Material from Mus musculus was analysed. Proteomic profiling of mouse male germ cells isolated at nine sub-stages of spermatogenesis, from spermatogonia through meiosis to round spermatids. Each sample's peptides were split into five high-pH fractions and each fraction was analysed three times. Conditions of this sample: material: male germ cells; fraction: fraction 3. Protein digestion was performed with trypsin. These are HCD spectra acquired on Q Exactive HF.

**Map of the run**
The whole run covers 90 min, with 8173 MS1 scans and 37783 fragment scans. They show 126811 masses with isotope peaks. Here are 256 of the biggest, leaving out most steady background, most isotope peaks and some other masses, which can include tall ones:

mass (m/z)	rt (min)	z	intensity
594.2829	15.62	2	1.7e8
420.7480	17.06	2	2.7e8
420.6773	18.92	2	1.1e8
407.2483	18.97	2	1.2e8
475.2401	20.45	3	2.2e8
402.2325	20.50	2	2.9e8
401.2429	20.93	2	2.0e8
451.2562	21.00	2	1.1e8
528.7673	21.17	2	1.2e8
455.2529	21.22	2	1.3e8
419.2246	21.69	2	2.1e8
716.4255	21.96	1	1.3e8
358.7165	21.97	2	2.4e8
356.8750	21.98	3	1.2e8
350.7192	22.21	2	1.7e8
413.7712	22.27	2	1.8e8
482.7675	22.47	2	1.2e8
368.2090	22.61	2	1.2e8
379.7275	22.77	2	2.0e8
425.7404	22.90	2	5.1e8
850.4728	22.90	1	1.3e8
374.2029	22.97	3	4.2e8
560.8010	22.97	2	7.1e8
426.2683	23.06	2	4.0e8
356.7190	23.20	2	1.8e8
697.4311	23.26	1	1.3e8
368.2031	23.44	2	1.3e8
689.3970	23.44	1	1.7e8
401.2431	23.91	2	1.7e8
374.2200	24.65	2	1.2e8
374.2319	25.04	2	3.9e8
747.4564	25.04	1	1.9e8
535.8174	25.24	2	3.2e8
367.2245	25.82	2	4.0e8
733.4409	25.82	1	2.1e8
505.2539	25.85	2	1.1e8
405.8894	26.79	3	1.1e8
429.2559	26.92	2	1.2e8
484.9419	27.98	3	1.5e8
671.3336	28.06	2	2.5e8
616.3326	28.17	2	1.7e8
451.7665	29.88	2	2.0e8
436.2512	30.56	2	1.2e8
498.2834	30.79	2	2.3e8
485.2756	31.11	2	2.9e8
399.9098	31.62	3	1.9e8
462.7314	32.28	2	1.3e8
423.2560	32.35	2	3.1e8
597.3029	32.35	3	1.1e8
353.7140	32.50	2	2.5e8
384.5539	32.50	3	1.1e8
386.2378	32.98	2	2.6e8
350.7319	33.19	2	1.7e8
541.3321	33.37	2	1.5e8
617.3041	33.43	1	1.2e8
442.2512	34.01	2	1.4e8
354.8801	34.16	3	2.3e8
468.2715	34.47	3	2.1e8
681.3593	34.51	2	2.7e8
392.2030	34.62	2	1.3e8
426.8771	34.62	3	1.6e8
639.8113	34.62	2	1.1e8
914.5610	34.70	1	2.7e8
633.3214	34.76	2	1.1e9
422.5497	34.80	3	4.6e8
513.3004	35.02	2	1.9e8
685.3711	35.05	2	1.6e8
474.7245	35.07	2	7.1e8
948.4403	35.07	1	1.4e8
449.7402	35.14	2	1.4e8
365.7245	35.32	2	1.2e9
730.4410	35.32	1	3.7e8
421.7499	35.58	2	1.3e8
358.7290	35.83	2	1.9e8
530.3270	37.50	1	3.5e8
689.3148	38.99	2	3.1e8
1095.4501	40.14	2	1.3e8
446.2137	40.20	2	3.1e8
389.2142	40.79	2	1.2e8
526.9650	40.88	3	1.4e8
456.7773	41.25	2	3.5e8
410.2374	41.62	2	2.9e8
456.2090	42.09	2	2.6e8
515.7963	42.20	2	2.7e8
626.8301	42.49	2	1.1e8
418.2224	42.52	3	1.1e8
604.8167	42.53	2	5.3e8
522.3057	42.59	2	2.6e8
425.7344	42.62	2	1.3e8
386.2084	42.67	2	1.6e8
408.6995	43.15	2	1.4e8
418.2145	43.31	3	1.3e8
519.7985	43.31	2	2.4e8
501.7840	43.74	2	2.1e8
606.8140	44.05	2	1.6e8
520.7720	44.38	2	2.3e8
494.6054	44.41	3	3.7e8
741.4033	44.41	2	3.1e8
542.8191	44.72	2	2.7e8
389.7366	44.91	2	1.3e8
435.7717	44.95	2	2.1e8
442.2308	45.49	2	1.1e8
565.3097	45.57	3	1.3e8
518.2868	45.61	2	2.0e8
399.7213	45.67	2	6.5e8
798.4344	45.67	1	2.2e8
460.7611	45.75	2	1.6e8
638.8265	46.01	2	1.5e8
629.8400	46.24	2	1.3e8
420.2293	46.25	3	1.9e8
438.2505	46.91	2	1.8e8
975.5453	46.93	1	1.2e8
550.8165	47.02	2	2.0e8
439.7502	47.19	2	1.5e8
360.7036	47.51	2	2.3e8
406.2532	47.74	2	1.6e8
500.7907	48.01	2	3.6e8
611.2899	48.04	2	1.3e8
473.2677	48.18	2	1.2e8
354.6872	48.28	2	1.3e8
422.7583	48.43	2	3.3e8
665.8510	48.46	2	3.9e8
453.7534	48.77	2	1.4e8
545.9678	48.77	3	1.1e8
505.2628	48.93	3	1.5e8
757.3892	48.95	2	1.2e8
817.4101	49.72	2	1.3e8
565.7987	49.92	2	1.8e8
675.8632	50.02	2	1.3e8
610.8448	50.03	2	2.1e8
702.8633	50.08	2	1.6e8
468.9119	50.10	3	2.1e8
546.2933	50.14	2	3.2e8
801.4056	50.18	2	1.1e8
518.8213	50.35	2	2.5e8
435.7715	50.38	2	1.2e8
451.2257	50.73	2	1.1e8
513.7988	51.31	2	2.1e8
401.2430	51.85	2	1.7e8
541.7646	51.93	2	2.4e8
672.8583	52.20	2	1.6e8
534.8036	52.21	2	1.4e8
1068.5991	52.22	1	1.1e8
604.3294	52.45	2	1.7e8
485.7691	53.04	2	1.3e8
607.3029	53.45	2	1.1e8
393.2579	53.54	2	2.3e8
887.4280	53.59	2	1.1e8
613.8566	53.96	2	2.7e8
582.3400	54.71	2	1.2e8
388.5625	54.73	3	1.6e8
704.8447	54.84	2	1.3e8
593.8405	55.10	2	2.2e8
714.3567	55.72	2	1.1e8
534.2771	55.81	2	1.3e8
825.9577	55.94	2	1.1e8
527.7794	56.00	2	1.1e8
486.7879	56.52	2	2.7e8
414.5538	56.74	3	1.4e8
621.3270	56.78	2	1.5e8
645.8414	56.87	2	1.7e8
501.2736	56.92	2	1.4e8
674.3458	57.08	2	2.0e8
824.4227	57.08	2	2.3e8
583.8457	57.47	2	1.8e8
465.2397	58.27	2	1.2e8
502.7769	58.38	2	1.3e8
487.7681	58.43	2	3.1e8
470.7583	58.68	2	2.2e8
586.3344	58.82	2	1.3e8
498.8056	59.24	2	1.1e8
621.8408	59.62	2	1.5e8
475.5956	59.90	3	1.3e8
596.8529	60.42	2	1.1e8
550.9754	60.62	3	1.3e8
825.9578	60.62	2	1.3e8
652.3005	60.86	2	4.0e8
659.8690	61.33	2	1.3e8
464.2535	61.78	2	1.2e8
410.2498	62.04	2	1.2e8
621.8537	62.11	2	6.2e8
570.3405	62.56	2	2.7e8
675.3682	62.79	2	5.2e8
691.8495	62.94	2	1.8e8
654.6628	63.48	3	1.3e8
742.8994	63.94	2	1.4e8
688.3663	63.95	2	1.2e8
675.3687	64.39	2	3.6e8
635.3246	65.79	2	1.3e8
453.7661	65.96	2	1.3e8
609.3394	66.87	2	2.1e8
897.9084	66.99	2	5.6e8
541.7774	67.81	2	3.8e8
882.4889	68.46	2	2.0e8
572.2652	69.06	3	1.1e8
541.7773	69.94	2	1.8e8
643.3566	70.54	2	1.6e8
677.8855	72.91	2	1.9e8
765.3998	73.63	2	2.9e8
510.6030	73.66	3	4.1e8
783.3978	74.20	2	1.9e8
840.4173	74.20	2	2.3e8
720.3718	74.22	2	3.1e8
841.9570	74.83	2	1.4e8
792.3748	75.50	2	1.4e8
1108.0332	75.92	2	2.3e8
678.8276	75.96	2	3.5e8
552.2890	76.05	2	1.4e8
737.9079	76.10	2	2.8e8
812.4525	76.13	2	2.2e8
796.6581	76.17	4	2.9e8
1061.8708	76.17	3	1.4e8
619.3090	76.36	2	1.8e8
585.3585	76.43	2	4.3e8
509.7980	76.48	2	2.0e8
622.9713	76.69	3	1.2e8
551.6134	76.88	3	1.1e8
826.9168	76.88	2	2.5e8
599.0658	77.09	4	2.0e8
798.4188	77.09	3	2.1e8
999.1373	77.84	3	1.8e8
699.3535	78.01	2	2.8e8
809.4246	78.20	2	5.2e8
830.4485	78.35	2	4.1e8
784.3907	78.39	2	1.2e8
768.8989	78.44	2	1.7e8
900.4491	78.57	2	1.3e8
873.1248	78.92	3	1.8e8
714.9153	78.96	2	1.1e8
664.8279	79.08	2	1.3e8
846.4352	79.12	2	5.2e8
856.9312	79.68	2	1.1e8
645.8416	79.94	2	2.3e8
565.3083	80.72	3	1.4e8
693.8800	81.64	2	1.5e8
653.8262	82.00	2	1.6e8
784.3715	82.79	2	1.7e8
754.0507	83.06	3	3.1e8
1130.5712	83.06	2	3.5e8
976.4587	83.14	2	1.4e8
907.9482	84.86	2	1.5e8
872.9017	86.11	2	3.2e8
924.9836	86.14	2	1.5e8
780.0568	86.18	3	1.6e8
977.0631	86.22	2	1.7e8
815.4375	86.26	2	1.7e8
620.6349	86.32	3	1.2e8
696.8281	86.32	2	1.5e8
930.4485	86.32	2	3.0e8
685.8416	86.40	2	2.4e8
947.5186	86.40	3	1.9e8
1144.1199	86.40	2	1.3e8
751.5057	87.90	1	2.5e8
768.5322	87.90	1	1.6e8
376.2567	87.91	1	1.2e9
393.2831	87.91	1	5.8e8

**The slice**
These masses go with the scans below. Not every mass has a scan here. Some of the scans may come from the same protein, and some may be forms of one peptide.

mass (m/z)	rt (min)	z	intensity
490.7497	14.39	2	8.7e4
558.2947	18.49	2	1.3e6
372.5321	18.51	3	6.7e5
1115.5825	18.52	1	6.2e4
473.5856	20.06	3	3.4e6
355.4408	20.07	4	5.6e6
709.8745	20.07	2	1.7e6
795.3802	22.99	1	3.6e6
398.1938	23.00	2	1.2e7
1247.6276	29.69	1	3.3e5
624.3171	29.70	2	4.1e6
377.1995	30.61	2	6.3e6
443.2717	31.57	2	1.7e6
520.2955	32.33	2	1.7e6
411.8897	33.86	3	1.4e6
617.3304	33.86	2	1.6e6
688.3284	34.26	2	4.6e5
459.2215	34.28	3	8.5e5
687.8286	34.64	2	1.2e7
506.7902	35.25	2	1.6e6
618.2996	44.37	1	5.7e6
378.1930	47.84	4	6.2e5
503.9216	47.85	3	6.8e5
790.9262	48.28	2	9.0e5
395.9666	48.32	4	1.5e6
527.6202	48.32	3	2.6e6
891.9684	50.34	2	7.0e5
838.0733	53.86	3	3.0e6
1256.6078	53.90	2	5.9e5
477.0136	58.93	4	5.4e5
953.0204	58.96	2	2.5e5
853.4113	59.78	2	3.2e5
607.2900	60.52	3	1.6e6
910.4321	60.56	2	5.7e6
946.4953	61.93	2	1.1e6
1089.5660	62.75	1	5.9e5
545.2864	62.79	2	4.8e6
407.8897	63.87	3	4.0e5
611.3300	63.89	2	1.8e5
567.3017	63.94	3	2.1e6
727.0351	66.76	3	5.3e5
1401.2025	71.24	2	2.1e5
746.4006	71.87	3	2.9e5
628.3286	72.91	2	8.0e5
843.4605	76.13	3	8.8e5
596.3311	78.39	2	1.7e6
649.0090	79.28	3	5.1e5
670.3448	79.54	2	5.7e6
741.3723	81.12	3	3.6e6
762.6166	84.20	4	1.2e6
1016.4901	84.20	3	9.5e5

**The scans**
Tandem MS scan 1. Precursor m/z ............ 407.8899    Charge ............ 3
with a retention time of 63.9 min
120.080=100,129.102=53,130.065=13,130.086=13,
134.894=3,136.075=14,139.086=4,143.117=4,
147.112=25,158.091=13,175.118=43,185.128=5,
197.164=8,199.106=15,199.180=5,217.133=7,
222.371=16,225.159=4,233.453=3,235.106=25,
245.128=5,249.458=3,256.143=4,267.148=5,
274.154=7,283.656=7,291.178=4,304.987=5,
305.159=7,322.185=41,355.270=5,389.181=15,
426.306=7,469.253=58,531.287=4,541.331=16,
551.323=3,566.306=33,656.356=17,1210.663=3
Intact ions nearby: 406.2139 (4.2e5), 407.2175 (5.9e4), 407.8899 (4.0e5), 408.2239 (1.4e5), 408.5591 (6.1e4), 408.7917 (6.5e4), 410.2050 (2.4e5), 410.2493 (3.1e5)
Fragment matches: 120.080 imm. F; 158.091 y1-NH3; 175.118 y1; 185.128 LA internal; 217.133 PF-CO internal; 225.159 b2-NH3; 245.128 PF internal; 283.656 y4++; 305.159 y2-NH3; 322.185 y2; 355.270 b3; 426.306 b4; 469.253 y3; 541.331 b5; 566.306 y4; 656.356 b6
Ranking:
#1 KLLADDPFFR 0.99

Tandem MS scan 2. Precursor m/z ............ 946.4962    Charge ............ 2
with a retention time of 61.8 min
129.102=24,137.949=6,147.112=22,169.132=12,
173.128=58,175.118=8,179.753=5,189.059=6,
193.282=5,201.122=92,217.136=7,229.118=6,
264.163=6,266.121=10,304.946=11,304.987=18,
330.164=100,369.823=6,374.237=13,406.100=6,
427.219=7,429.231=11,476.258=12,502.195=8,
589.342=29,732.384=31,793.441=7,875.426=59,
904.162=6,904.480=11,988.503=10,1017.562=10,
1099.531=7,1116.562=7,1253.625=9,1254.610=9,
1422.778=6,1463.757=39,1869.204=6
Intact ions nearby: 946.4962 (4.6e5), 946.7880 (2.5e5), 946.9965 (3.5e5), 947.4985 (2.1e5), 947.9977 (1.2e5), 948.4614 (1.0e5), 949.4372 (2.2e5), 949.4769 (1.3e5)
Fragment matches: 129.102 y1-H2O; 147.112 y1; 173.128 a2; 201.122 b2; 229.118 VE internal; 266.121 HQ internal; 330.164 b3; 374.237 y3; 429.231 b4; 476.258 PIHQ internal; 502.195 PASMD internal; 589.342 PIHQL internal; 732.384 y13++; 875.426 y8; 904.480 b8; 988.503 y9; 1017.562 b9; 1099.531 y10-NH3; 1116.562 y10; 1253.625 y11; 1463.757 y13
Ranking:
#1 TVEVPIHQLPASMDNLK 0.99

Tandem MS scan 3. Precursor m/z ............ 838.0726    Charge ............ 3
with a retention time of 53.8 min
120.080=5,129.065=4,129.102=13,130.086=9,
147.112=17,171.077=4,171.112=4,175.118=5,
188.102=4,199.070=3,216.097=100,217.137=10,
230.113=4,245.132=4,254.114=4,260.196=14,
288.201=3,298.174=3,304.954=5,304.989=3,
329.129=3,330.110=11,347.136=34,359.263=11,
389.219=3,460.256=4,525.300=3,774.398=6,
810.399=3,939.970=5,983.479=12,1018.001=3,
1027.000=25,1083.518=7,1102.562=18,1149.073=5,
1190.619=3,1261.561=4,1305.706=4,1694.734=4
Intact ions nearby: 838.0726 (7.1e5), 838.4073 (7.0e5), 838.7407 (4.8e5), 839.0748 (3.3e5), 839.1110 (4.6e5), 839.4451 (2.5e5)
Fragment matches: 129.102 y1-H2O; 130.086 y1-NH3; 147.112 y1; 188.102 a2; 199.070 b2-NH3; 216.097 b2; 217.137 ML-CO internal; 230.113 ASA internal; 245.132 ML internal; 260.196 y2; 329.129 b3-H2O; 330.110 b3-NH3; 347.136 b3; 359.263 y3; 460.256 y9++; 939.970 y19++; 983.479 y20++; 1018.001 y21-H2O++; 1027.000 y21++; 1190.619 y12
Ranking:
#1 TNMLSSSTASADRPSSTGSSLDVLK 0.90

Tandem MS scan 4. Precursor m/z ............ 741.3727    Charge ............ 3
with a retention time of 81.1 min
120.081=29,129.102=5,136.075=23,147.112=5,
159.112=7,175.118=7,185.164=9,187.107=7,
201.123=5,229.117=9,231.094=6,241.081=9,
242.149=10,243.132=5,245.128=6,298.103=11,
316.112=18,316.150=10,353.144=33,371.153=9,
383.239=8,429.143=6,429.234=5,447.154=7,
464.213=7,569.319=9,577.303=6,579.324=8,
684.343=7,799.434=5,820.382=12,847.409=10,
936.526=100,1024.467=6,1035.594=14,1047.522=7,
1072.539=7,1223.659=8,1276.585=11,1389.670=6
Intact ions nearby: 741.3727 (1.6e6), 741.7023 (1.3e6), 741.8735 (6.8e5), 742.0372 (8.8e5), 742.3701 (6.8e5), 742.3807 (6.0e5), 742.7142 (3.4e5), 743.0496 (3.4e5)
Fragment matches: 129.102 y1-H2O; 136.075 imm. Y; 147.112 y1; 242.149 b3; 316.150 SVE internal; 383.239 y3; 429.234 SVEL internal; 569.319 y4; 684.343 y5; 847.409 y6; 1047.522 y8; 1276.585 y10; 1389.670 y11
Ranking:
#1 AGIYSVELINDSLYDWHVK 0.99

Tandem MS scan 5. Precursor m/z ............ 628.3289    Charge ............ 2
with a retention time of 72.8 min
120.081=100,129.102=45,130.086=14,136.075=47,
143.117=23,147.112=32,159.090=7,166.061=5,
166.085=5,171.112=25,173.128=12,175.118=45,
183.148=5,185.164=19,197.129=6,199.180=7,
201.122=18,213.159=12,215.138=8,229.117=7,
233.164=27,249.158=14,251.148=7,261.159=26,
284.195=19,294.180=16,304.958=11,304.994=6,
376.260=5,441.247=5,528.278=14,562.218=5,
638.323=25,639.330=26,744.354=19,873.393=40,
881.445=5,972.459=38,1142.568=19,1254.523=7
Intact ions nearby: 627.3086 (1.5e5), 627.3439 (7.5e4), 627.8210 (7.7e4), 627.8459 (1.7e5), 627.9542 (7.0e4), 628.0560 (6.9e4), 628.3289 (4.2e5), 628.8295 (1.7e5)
Fragment matches: 120.081 imm. F; 129.102 y1-H2O; 130.086 y1-NH3; 143.117 a2; 147.112 y1; 171.112 b2; 185.164 IV-CO internal; 201.122 VE-CO internal; 213.159 IV internal; 229.117 VE internal; 284.195 b3; 294.180 y2; 441.247 y3; 528.278 y4; 744.354 y6; 873.393 y7; 972.459 y8; 1142.568 y10
Ranking:
#1 IGIVETDSFFK 0.99

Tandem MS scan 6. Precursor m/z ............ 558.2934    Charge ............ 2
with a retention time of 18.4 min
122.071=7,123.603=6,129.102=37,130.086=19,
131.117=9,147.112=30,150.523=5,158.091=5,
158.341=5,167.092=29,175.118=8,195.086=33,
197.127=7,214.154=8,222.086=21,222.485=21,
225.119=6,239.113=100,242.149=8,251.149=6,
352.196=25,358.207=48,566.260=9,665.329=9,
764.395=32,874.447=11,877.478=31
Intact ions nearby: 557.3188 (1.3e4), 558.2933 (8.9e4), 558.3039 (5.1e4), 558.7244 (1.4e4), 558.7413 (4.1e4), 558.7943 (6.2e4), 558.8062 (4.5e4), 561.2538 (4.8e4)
Fragment matches: 129.102 y1-H2O; 130.086 y1-NH3; 147.112 y1; 239.113 b2; 251.149 HI internal; 352.196 b3; 566.260 y5; 665.329 y6; 764.395 y7; 877.478 y8
Ranking:
#1 THIVVTC(+57.02)SAK 0.99

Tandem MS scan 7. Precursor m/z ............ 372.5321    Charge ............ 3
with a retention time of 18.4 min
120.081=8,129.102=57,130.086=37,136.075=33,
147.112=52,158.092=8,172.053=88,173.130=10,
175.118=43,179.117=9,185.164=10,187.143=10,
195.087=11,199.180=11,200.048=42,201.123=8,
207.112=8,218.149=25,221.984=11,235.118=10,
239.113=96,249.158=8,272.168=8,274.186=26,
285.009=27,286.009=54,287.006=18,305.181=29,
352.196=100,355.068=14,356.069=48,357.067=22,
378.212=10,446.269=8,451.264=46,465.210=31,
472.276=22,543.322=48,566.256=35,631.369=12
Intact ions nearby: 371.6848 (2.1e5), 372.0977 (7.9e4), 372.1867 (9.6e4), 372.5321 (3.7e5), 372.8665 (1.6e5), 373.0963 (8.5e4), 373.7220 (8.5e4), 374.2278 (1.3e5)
The same neutral mass as scan 6, in a different charge state and at about the same time. The peaks in common include that scan's b2, b3, y1 and y5.
Fragment matches: 129.102 y1-H2O; 130.086 y1-NH3; 147.112 y1; 201.123 y2-NH3; 218.149 y2; 239.113 b2; 305.181 y3; 352.196 b3; 451.264 b4; 465.210 y4; 566.256 y5
Ranking:
#1 THIVVTC(+57.02)SAK 0.99

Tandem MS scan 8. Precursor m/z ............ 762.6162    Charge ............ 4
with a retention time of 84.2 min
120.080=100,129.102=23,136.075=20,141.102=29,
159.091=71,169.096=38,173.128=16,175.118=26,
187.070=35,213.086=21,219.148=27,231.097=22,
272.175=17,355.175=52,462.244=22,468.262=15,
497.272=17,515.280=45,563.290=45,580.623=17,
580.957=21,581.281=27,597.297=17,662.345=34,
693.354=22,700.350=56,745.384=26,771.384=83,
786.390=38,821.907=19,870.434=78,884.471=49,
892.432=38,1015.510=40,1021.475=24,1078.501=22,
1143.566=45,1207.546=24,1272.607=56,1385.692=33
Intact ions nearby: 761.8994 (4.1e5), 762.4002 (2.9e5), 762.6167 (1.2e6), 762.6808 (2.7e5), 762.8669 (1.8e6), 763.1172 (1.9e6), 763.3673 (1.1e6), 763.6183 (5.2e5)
Fragment matches: 120.080 imm. F; 141.102 PA-CO internal; 159.091 imm. W; 169.096 PA internal; 175.118 y1; 187.070 AD internal; 213.086 TE-H2O internal; 231.097 TE internal; 355.175 PAW internal; 462.244 y3; 468.262 PAWL internal; 497.272 b5-H2O; 515.280 b5; 563.290 y4; 580.623 y14+++; 580.957 y14+++ isotope; 597.297 PAWLE internal; 662.345 b6; 693.354 y11++; 700.350 y5; 745.384 b7-H2O; 771.384 y6; 786.390 y12++; 821.907 y13++; 870.434 y14++; 884.471 y7; 892.432 b8; 1015.510 y8; 1021.475 b9; 1078.501 b10; 1143.566 y9; 1207.546 b11; 1272.607 y10; 1385.692 y11
Ranking:
#1 KADSIFTEEGETPAWLEQMIAHTTWR 0.99

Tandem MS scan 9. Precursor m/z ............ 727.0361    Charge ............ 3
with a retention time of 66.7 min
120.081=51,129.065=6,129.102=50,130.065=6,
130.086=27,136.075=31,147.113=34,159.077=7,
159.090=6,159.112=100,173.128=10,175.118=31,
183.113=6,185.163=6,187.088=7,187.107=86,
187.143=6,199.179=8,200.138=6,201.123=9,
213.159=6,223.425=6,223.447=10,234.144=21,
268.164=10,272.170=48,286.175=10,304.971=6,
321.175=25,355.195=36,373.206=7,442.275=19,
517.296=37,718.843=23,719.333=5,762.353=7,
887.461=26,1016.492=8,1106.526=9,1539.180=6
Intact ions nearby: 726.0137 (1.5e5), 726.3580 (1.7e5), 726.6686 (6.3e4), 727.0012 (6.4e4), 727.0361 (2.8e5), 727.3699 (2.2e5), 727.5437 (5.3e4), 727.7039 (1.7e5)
Fragment matches: 129.102 y1-H2O; 130.086 y1-NH3; 147.113 y1; 159.077 AS internal; 159.090 imm. W; 159.112 a2; 185.163 VL-CO internal; 187.107 b2; 213.159 VL internal; 234.144 y2; 268.164 b3-H2O; 286.175 b3; 321.175 y3; 355.195 b4-H2O; 373.206 b4; 517.296 y5; 718.843 y13++; 762.353 y14++; 887.461 y8; 1016.492 y9
Ranking:
#1 SVVSVLASPGHEEPWSPVSSK 0.99

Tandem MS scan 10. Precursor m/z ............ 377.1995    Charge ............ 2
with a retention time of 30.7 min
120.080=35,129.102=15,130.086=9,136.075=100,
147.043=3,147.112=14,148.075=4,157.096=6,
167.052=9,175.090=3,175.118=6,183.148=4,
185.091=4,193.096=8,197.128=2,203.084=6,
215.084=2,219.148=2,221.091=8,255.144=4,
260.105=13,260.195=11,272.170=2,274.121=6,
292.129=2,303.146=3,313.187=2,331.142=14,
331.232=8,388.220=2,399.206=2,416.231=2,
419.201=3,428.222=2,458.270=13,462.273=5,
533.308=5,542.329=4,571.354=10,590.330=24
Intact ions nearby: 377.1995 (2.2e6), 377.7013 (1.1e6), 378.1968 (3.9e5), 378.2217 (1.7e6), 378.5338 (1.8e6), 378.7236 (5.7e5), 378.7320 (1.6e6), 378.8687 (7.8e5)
Fragment matches: 129.102 y1-H2O; 130.086 y1-NH3; 136.075 imm. Y; 147.112 y1; 175.090 AM-CO internal; 193.096 a2; 203.084 AM internal; 221.091 b2; 260.105 GAM internal; 260.195 y2; 274.121 AMA internal; 292.129 b3; 331.142 GAMA internal; 331.232 y3; 462.273 y4; 533.308 y5; 590.330 y6
Ranking:
#1 YGAMALK 0.99

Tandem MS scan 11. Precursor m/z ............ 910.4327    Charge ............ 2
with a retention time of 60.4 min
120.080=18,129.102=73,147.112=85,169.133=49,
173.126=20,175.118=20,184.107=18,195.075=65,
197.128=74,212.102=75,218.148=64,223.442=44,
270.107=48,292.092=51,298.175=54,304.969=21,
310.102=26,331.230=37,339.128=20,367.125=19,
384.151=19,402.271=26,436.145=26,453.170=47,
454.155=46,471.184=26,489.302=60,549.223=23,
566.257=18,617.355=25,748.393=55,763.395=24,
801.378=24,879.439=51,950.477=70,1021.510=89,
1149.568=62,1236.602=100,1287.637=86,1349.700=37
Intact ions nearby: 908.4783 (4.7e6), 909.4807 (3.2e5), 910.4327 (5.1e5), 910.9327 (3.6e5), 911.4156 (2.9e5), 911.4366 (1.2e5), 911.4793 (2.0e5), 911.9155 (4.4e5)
Fragment matches: 129.102 y1-H2O; 147.112 y1; 184.107 a2; 195.075 b2-NH3; 212.102 b2; 218.148 y2; 270.107 PDG internal; 310.102 b3-NH3; 331.230 y3; 367.125 b4-NH3; 384.151 b4; 402.271 y4; 453.170 b5-H2O; 454.155 b5-NH3; 471.184 b5; 489.302 y5; 566.257 b6-H2O; 617.355 y6; 748.393 y7; 879.439 y8; 950.477 y9; 1021.510 y10; 1149.568 y11; 1236.602 y12; 1349.700 y13
Ranking:
#1 NPDGSLSQAAMMQSALAK 0.99

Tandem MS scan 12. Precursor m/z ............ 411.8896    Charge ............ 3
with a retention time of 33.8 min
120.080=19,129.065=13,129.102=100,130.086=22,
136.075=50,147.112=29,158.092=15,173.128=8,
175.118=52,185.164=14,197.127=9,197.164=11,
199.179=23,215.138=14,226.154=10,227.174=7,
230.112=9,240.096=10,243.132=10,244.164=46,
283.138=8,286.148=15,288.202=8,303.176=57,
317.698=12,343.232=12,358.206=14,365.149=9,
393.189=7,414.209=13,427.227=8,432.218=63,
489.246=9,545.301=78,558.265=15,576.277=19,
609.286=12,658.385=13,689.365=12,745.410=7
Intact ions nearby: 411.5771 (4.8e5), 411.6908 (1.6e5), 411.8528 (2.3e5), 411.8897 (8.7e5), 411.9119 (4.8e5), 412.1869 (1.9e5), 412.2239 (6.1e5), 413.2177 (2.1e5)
Fragment matches: 158.092 y1-NH3; 175.118 y1; 199.179 IL-CO internal; 215.138 LE-CO internal; 227.174 IL internal; 230.112 TQ internal; 243.132 LE internal; 286.148 y2-NH3; 303.176 y2; 358.206 b3; 414.209 y3-H2O; 432.218 y3; 489.246 b4; 545.301 y4; 558.265 b5-H2O; 576.277 b5; 658.385 y5; 689.365 b6; 745.410 y6
Ranking:
#1 KTQMSILEQR 0.99

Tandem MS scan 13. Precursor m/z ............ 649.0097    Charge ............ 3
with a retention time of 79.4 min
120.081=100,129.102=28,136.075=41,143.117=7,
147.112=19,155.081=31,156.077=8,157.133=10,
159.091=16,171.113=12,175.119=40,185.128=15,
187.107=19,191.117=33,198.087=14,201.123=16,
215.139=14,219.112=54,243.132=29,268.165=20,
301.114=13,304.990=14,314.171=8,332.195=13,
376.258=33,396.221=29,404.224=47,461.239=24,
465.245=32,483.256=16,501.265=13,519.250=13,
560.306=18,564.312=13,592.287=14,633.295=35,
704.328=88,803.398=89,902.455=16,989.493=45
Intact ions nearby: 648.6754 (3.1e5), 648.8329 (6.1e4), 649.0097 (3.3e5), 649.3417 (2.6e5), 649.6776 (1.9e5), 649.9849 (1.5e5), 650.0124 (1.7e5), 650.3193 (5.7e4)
Fragment matches: 120.081 imm. F; 143.117 GL-CO internal; 155.081 PG internal; 157.133 AL-CO internal; 171.113 GL internal; 175.119 y1; 185.128 AL internal; 187.107 SV internal; 191.117 a2; 215.139 LE-CO internal; 219.112 b2; 243.132 LE internal; 268.165 PGL internal; 301.114 AND internal; 314.171 ALE internal; 332.195 b3; 396.221 PGLQ internal; 404.224 y4; 461.239 b4; 483.256 PGLQS internal; 519.250 y5; 560.306 b5; 633.295 y6; 704.328 y7; 803.398 y8; 989.493 y10
Ranking:
#1 FALEVPGLQSVVANDASAR isolated at M+1 0.99

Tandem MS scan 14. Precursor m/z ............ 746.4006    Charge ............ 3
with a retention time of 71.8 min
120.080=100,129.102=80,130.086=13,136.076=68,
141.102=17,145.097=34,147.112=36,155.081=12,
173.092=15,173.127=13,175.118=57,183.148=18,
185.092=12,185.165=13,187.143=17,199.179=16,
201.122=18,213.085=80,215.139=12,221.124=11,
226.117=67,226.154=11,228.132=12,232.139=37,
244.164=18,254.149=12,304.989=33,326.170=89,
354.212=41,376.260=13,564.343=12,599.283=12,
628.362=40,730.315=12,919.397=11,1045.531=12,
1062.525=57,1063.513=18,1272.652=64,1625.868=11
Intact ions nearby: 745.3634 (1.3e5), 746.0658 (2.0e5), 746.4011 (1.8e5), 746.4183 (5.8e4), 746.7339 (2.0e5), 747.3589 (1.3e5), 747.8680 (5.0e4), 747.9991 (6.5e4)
Fragment matches: no assignments
Ranking: none found

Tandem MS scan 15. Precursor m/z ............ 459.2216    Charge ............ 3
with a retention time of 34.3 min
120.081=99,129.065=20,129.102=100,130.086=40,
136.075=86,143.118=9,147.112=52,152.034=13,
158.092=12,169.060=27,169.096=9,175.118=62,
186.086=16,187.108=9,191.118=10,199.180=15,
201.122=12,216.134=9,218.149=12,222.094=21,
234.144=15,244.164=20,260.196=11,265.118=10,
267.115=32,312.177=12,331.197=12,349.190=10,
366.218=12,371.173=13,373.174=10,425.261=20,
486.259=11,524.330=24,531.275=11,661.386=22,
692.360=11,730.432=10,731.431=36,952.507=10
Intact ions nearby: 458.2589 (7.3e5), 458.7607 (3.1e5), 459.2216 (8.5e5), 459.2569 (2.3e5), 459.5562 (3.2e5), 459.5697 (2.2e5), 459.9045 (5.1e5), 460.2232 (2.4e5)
Fragment matches: 136.075 imm. Y; 158.092 y1-NH3; 175.118 y1; 267.115 a2; 312.177 y2; 331.197 y5++; 425.261 y3; 524.330 y4; 661.386 y5; 952.507 y8
Ranking:
#1 MYEGAYHVLHR 0.99

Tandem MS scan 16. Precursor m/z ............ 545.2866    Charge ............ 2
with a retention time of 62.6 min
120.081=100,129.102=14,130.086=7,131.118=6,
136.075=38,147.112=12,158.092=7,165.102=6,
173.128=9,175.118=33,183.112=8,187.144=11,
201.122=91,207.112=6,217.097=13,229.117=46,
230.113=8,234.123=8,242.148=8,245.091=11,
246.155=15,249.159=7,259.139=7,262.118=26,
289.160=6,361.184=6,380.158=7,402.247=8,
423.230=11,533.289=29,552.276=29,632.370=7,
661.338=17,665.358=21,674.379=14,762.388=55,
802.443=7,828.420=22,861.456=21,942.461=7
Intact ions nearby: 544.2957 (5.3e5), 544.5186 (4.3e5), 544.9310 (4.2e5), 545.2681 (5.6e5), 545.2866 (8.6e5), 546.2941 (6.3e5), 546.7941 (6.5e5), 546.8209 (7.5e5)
Fragment matches: 158.092 y1-NH3; 175.118 y1; 201.122 a2; 229.117 b2; 230.113 TQ internal; 289.160 y2; 402.247 y3; 533.289 y4; 661.338 y5; 762.388 y6; 861.456 y7
Ranking:
#1 DLVTQMINR 0.99

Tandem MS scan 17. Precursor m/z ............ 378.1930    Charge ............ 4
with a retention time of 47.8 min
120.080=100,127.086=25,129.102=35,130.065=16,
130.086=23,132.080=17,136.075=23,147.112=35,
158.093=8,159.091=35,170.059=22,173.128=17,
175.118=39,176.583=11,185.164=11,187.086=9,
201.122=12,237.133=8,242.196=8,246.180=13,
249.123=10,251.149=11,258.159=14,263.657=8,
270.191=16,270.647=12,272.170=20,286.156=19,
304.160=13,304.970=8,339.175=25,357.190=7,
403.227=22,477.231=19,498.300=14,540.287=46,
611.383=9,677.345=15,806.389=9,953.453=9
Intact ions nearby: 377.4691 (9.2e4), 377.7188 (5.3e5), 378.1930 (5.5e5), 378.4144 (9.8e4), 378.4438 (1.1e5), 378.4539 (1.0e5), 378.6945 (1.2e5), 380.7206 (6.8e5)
Fragment matches: 120.080 imm. F; 158.093 y1-NH3; 159.091 imm. W; 173.128 TV-CO internal; 175.118 y1; 201.122 TV internal; 237.133 HV internal; 258.159 a2; 270.647 y4++; 286.156 b2; 304.160 y2; 339.175 y5++; 357.190 b3; 403.227 y3; 477.231 y7++; 540.287 y4; 677.345 y5; 806.389 y6; 953.453 y7
Ranking:
#1 VWATVFEHHVER 0.99

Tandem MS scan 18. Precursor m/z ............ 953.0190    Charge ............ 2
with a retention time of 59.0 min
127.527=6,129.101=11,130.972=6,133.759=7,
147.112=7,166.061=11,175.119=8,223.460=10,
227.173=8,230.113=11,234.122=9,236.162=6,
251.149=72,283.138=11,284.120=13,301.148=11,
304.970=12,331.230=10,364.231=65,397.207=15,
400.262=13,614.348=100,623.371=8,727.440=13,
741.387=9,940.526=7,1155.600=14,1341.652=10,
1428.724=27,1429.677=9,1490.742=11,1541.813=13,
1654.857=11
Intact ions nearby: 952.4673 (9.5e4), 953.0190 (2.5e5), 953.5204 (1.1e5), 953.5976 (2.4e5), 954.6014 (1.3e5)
Fragment matches: 175.119 y1; 251.149 b2; 364.231 b3; 400.262 y3; 741.387 y6; 1155.600 y10; 1428.724 y13; 1541.813 y14
Ranking:
#1 LHLLSSVTAELPEDKPR 0.90

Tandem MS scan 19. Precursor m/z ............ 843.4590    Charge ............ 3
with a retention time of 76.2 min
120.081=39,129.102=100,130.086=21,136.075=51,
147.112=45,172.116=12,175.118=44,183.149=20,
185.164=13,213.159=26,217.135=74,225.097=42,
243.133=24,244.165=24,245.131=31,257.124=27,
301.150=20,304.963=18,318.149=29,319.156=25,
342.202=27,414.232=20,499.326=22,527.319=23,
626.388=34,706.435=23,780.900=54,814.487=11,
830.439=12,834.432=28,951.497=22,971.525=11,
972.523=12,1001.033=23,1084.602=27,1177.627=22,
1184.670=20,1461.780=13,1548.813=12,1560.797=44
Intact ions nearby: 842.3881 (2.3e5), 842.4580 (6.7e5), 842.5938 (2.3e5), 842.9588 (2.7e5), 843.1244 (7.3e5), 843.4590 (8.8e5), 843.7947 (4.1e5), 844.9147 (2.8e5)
Fragment matches: 129.102 y1-H2O; 130.086 y1-NH3; 136.075 imm. Y; 147.112 y1; 301.150 b3; 319.156 y3; 342.202 DLL internal; 414.232 b4; 499.326 a5; 527.319 b5; 626.388 b6; 780.900 y15++; 830.439 y16++; 951.497 y18++; 1001.033 y19++; 1560.797 y15
Ranking:
#1 KGDLLVLEVPGLAESRPSLYAGDK isolated at M+1 0.90

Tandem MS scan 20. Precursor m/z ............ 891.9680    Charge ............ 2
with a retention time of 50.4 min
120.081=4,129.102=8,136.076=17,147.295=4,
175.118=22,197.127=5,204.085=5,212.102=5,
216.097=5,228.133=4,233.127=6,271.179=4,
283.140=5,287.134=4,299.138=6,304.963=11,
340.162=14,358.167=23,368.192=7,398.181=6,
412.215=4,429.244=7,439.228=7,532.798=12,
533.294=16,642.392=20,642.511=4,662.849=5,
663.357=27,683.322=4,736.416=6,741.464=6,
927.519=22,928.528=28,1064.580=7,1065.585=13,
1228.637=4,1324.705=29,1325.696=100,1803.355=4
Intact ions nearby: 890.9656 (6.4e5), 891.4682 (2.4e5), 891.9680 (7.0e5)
Fragment matches: no assignments
Ranking: none found

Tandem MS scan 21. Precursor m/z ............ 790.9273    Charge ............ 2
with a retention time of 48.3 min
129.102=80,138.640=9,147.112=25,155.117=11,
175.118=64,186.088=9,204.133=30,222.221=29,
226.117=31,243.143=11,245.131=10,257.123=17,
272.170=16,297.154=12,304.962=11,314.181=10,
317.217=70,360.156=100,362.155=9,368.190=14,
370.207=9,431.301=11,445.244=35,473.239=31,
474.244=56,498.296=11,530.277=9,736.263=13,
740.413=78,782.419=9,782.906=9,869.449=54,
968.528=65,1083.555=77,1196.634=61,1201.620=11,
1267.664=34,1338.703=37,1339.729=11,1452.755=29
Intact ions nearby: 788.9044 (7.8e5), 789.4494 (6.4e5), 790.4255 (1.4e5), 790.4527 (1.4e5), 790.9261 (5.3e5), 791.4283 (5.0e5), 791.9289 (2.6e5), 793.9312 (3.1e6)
Fragment matches: 175.118 y1; 186.088 NA internal; 226.117 b2-NH3; 243.143 b2; 257.123 NAA internal; 297.154 b3-NH3; 314.181 b3; 368.190 b4-NH3; 370.207 NAAL internal; 498.296 b5; 530.277 y4; 740.413 y6; 782.419 prec-NH3++; 869.449 y7; 968.528 y8; 1083.555 y9; 1196.634 y10; 1267.664 y11; 1338.703 y12; 1452.755 y13
Ranking:
#1 KNAALDVEPIHAFR 0.99

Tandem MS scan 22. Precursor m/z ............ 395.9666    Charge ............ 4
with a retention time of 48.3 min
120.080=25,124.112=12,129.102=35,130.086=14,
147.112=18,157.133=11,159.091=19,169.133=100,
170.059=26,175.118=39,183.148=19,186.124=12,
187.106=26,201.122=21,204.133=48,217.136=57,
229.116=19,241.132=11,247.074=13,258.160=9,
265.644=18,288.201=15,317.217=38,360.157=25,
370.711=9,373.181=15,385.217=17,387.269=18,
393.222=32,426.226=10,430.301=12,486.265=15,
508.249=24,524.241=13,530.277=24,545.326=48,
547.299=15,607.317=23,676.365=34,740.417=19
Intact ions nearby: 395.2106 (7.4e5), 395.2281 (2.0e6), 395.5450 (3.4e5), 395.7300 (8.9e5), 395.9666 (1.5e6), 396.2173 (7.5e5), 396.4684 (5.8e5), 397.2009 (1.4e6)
The same neutral mass as scan 21, at another charge and at about the same time. Shared peaks include scan 21's y1, y4 and y6.
Fragment matches: 120.080 imm. F; 175.118 y1; 265.644 y4++; 370.711 y6++; 385.217 b4; 393.222 y3; 426.226 y7-H2O++; 530.277 y4; 740.417 y6
Ranking:
#1 KNAALDVEPIHAFR 0.90
Likely interfering peptide: LMDIIGK (2+, m/z 395.23): 147.112 y1; 204.133 y2; 317.217 y3; 360.157 b3; 430.301 y4; 545.326 y5; 676.365 y6

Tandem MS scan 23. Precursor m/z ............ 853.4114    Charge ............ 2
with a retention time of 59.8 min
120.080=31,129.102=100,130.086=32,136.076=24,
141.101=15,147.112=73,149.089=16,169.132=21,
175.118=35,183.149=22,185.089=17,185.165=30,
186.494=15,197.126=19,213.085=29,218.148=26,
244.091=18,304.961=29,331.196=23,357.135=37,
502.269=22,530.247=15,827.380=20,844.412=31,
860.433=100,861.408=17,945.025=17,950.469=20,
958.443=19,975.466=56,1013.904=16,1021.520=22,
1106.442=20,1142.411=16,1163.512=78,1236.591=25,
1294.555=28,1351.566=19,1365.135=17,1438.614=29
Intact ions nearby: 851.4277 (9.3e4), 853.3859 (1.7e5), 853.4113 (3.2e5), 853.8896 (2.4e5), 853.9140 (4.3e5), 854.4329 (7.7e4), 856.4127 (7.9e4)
Relative to scan 11, this peptide measures about 114.04 Da lighter. Shared peaks include that scan's y1, y2, y9, y10 and y12. Moved by the same mass: that scan's b5 to 357.135 (b4 here).
Fragment matches: 129.102 y1-H2O; 130.086 y1-NH3; 147.112 y1; 185.089 a2; 213.085 b2; 218.148 y2; 357.135 b4; 827.380 b9; 844.412 prec-H2O++; 950.469 y9; 958.443 b10; 1021.520 y10; 1236.591 y12
Ranking:
#1 PDGSLSQAAMMQSALAK 0.99

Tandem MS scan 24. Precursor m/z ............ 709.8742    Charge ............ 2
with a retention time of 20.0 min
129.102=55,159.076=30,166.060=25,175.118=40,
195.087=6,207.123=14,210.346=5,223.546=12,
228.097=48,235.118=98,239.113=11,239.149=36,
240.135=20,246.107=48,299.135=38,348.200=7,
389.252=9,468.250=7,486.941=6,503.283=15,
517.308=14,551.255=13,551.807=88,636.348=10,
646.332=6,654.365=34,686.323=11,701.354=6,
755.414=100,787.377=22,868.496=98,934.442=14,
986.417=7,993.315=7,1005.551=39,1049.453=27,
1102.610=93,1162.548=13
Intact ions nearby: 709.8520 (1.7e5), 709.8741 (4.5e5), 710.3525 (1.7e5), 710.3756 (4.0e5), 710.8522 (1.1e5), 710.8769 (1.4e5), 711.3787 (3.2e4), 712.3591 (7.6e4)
Fragment matches: 159.076 b2; 175.118 y1; 207.123 PH-CO internal; 228.097 b3-H2O; 235.118 PH internal; 239.113 TH internal; 246.107 b3; 299.135 b4-H2O; 348.200 PHL internal; 389.252 y3; 503.283 y8++; 517.308 y4; 551.255 b6; 551.807 y9++; 646.332 b7-H2O; 654.365 y5; 755.414 y6; 868.496 y7; 1005.551 y8; 1102.610 y9
Ranking:
#1 TGSAPHLTHQTLR 0.99

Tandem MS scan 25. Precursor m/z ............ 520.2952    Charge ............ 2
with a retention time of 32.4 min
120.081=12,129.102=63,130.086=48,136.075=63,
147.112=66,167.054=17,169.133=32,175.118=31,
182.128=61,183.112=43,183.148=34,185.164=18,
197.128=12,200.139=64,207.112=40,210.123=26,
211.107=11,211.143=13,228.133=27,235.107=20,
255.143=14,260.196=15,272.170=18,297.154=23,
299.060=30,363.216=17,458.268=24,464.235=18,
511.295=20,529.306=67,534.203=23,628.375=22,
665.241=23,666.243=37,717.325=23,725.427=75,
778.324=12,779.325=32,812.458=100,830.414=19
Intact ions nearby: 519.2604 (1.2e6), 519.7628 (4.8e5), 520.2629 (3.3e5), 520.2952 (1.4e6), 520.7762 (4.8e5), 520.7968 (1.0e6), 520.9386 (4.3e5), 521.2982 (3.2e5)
Fragment matches: 169.133 PV-CO internal; 175.118 y1; 197.128 PV internal; 200.139 a2; 210.123 b2-H2O; 211.107 b2-NH3; 228.133 b2; 255.143 y2-NH3; 272.170 y2; 297.154 b3-H2O; 363.216 y7++; 458.268 y4; 511.295 prec-H2O++; 529.306 y5; 628.375 y6; 725.427 y7; 812.458 y8
Ranking:
#1 QVSPVASVPR 0.99

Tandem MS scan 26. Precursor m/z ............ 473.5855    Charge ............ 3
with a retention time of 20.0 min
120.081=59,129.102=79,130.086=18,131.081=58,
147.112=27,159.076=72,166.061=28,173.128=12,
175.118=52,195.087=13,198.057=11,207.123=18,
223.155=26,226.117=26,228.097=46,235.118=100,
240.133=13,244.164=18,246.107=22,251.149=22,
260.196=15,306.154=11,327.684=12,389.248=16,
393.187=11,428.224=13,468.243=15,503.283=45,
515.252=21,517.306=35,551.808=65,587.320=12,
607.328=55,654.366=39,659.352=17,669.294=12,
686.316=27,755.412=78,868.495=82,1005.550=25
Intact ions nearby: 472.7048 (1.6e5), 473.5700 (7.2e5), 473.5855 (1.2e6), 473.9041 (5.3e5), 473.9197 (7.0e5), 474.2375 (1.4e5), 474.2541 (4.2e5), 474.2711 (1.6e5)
Same neutral mass as scan 24, at another charge and at about the same time. Recurring here: scan 24's y3, y4, y5, y6, y7, y8, y8++ and y9++.
Fragment matches: 131.081 a2; 159.076 b2; 175.118 y1; 207.123 PH-CO internal; 223.155 HL-CO internal; 228.097 b3-H2O; 235.118 PH internal; 246.107 b3; 251.149 HL internal; 306.154 APH internal; 327.684 y5++; 389.248 y3; 393.187 SAPH internal; 503.283 y8++; 517.306 y4; 551.808 y9++; 587.320 y10++; 654.366 y5; 659.352 y12++; 755.412 y6; 868.495 y7; 1005.550 y8
Ranking:
#1 TGSAPHLTHQTLR 0.99

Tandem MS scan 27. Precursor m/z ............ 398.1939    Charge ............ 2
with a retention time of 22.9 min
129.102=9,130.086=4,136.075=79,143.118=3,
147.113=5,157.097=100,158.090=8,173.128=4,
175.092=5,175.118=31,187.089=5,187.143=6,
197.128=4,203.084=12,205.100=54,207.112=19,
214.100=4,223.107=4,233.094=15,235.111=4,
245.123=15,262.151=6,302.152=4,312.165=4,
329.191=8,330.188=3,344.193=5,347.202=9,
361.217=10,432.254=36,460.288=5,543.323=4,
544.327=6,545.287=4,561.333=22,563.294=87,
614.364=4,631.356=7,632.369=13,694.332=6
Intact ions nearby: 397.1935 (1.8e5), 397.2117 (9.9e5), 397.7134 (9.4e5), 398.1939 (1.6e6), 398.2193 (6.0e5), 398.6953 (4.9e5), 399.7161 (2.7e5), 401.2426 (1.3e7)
Fragment matches: 158.090 y1-NH3; 175.118 y1; 203.084 MA internal; 205.100 a2; 233.094 b2; 245.123 y2-NH3; 262.151 y2; 302.152 MAV internal; 344.193 y3-NH3; 361.217 y3; 432.254 y4; 545.287 y5-H2O; 563.294 y5; 694.332 y6
Ranking:
#1 TMMAVSR 0.99

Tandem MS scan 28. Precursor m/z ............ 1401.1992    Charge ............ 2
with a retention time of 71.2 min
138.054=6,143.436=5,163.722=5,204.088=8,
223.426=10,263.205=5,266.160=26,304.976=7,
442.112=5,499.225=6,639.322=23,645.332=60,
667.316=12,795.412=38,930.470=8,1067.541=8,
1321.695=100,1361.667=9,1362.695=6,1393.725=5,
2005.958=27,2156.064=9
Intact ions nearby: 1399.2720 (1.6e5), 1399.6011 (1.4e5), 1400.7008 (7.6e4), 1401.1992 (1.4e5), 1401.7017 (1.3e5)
Fragment matches: 499.225 PNTW internal; 639.322 a5; 645.332 y5; 667.316 b5; 795.412 b6; 930.470 y8; 2156.064 b19
Ranking:
#1 IETWHKPDLGTLENVHGLDPNTWK isolated at M+1 0.60

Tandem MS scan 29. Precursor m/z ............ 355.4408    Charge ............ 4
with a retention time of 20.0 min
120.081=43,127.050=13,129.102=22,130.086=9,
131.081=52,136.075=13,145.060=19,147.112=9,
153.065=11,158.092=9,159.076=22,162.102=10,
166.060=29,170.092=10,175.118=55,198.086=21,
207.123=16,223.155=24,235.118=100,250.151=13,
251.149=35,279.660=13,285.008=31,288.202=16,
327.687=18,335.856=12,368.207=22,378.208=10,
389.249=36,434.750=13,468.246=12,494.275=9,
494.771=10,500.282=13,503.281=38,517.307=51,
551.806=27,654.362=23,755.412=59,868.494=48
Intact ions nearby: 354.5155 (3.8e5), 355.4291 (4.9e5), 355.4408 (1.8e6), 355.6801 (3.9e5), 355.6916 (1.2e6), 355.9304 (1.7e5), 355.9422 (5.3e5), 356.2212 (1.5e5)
The same neutral mass as scan 24, at another charge and at about the same time. Recurring here: scan 24's y1, y3, y4, y5, y6, y7, y8++ and y9++.
Fragment matches: 127.050 GS-H2O internal; 131.081 a2; 145.060 GS internal; 158.092 y1-NH3; 159.076 b2; 175.118 y1; 207.123 PH-CO internal; 223.155 HL-CO internal; 235.118 PH internal; 250.151 y4-H2O++; 251.149 HL internal; 288.202 y2; 327.687 y5++; 335.856 y8+++; 368.207 y9+++; 378.208 y6++; 389.249 y3; 434.750 y7++; 494.275 y8-H2O++; 494.771 y8-NH3++; 500.282 y4-NH3; 503.281 y8++; 517.307 y4; 551.806 y9++; 654.362 y5; 755.412 y6; 868.494 y7
Ranking:
#1 TGSAPHLTHQTLR 0.99

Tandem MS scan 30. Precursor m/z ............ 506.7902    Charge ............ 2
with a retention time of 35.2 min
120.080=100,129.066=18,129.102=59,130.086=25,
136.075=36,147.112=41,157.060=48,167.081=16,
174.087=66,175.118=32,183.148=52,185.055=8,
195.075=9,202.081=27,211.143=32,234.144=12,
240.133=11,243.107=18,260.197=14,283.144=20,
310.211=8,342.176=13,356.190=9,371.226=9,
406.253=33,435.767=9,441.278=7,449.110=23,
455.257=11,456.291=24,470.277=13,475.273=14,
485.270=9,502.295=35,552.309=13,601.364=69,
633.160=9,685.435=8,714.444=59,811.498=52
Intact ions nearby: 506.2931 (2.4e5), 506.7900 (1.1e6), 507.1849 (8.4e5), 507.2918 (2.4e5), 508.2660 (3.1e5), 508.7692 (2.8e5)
Fragment matches: 129.102 y1-H2O; 130.086 y1-NH3; 147.112 y1; 174.087 a2; 183.148 PL-CO internal; 185.055 b2-NH3; 202.081 b2; 211.143 PL internal; 243.107 NQ internal; 260.197 y2; 310.211 PLV internal; 342.176 VNQ internal; 356.190 NQL internal; 371.226 y3-NH3; 406.253 y7++; 455.257 LVNQ internal; 485.270 y4-NH3; 502.295 y4; 552.309 PLVNQ internal; 601.364 y5; 714.444 y6; 811.498 y7
Ranking:
#1 NSPLVNQLK 0.99

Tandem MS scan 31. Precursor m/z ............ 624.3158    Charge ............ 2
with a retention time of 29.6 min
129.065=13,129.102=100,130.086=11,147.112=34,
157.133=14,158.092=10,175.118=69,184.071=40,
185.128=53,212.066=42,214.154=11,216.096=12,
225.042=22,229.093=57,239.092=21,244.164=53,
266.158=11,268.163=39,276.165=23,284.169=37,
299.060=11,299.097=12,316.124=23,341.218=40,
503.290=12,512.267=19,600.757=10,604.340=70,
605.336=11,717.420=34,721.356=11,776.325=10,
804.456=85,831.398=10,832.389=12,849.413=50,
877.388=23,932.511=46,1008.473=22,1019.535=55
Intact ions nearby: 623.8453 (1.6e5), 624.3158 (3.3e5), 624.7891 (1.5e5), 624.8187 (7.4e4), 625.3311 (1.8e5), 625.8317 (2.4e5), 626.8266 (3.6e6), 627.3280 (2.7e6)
Fragment matches: 158.092 y1-NH3; 175.118 y1; 212.066 b2-NH3; 216.096 SQ internal; 229.093 b2; 276.165 y2; 299.097 b3-NH3; 316.124 b3; 503.290 y4; 604.340 y5; 717.420 y6; 804.456 y7; 932.511 y8; 1019.535 y9
Ranking:
#1 NNSQSITNITR 0.99

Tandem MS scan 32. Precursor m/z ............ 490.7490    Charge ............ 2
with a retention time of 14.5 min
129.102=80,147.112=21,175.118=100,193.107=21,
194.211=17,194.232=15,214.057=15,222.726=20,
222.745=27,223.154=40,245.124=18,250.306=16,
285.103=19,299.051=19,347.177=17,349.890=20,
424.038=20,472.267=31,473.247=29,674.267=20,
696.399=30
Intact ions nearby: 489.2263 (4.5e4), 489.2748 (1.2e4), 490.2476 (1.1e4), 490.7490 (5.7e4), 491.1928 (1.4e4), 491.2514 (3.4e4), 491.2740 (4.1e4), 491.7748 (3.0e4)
Fragment matches: no assignments
Ranking: unassigned

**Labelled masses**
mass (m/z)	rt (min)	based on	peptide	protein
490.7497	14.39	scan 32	unknown	-
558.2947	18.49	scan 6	THIVVTC(+57.02)SAK	Mov10l1
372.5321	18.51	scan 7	THIVVTC(+57.02)SAK	Mov10l1
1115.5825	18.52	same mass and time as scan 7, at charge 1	THIVVTC(+57.02)SAK	Mov10l1
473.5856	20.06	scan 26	TGSAPHLTHQTLR	Qtrt2
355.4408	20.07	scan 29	TGSAPHLTHQTLR	Qtrt2
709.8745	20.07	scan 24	TGSAPHLTHQTLR	Qtrt2
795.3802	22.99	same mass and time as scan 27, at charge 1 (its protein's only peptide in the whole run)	TMMAVSR	C1d (rests on one peptide)
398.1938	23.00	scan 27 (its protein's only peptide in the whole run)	TMMAVSR	C1d (rests on one peptide)
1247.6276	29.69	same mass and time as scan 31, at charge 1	NNSQSITNITR	Mov10l1
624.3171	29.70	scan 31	NNSQSITNITR	Mov10l1
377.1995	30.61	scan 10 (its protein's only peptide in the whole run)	YGAMALK	Trmt1 (rests on one peptide)
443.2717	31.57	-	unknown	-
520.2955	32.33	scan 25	QVSPVASVPR	RIKEN cDNA 2900026A02 gene (A0A1B0GR85)
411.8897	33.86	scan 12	KTQMSILEQR	Dhx8
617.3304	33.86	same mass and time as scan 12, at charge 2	KTQMSILEQR	Dhx8
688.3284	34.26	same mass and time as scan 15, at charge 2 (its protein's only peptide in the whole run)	MYEGAYHVLHR	Mgll (rests on one peptide)
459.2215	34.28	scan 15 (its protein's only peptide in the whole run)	MYEGAYHVLHR	Mgll (rests on one peptide)
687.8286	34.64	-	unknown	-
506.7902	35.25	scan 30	NSPLVNQLK	RIKEN cDNA 2900026A02 gene (A0A1B0GR85)
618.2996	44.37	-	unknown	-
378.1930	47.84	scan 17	VWATVFEHHVER	RIKEN cDNA 2900026A02 gene (A0A1B0GR85)
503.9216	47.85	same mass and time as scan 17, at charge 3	VWATVFEHHVER	RIKEN cDNA 2900026A02 gene (A0A1B0GR85)
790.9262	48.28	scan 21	KNAALDVEPIHAFR	Strn4
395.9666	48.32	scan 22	KNAALDVEPIHAFR	Strn4
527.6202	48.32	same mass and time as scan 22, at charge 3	KNAALDVEPIHAFR	Strn4
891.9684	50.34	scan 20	unknown	-
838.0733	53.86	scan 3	TNMLSSSTASADRPSSTGSSLDVLK	Spice1
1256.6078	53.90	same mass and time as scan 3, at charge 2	TNMLSSSTASADRPSSTGSSLDVLK	Spice1
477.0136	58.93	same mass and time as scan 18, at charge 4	LHLLSSVTAELPEDKPR	Qtrt2
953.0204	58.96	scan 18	LHLLSSVTAELPEDKPR	Qtrt2
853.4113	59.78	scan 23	PDGSLSQAAMMQSALAK	Dhx8
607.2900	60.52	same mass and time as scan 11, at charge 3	NPDGSLSQAAMMQSALAK	Dhx8
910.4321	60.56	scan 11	NPDGSLSQAAMMQSALAK	Dhx8
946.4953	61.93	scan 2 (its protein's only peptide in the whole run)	TVEVPIHQLPASMDNLK	Tmppe (rests on one peptide)
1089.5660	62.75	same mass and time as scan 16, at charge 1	DLVTQMINR	Pik3r4
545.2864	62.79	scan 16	DLVTQMINR	Pik3r4
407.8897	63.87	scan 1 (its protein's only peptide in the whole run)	KLLADDPFFR	Coq8b (rests on one peptide)
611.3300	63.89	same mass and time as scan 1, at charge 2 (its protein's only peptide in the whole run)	KLLADDPFFR	Coq8b (rests on one peptide)
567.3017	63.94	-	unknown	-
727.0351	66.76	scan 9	SVVSVLASPGHEEPWSPVSSK	RIKEN cDNA 2900026A02 gene (A0A1B0GR85)
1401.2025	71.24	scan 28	IETWHKPDLGTLENVHGLDPNTWK isolated at M+1 (uncertain)	Pitpnb, if the peptide is right
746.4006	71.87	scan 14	unknown	-
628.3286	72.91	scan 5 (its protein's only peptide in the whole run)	IGIVETDSFFK	Hps3 (rests on one peptide)
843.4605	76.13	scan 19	KGDLLVLEVPGLAESRPSLYAGDK isolated at M+1	Mov10l1
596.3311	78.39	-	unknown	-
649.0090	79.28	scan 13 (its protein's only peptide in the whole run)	FALEVPGLQSVVANDASAR isolated at M+1	Trmt1 (rests on one peptide)
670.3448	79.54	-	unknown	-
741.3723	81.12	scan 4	AGIYSVELINDSLYDWHVK	Ube2q2
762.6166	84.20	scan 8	KADSIFTEEGETPAWLEQMIAHTTWR	Nelfcd
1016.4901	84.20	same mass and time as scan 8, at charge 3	KADSIFTEEGETPAWLEQMIAHTTWR	Nelfcd

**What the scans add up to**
- Scans 6, 7, 19 and 31: 3 peptides of RNA helicase Mov10l1 (Mov10l1, Q99MV5). These scans cover residues 351-360, 502-525 and 677-687 of its 1187 residues.
- Scans 9, 17, 25 and 30: 4 peptides of RIKEN cDNA 2900026A02 gene (2900026A02Rik, A0A1B0GR85). These scans cover residues 610-621, 1038-1058, 1452-1461 and 1472-1480 of its 1767 residues.
- Scans 10 and 13: 2 peptides of tRNA (guanine(26)-N(2))-dimethyltransferase (Trmt1, Q3TX08). These scans cover residues 169-187 and 276-282 of its 663 residues.
- Scans 11, 12 and 23: 3 peptides of ATP-dependent RNA helicase DHX8 (Dhx8, A2A4P0). These scans cover residues 491-508 and 577-586 of its 1244 residues.
- Scans 18, 24, 26 and 29: 2 peptides of Queuine tRNA-ribosyltransferase accessory subunit 2 (Qtrt2, B8ZXI1). These scans cover residues 39-51 and 233-249 of its 415 residues.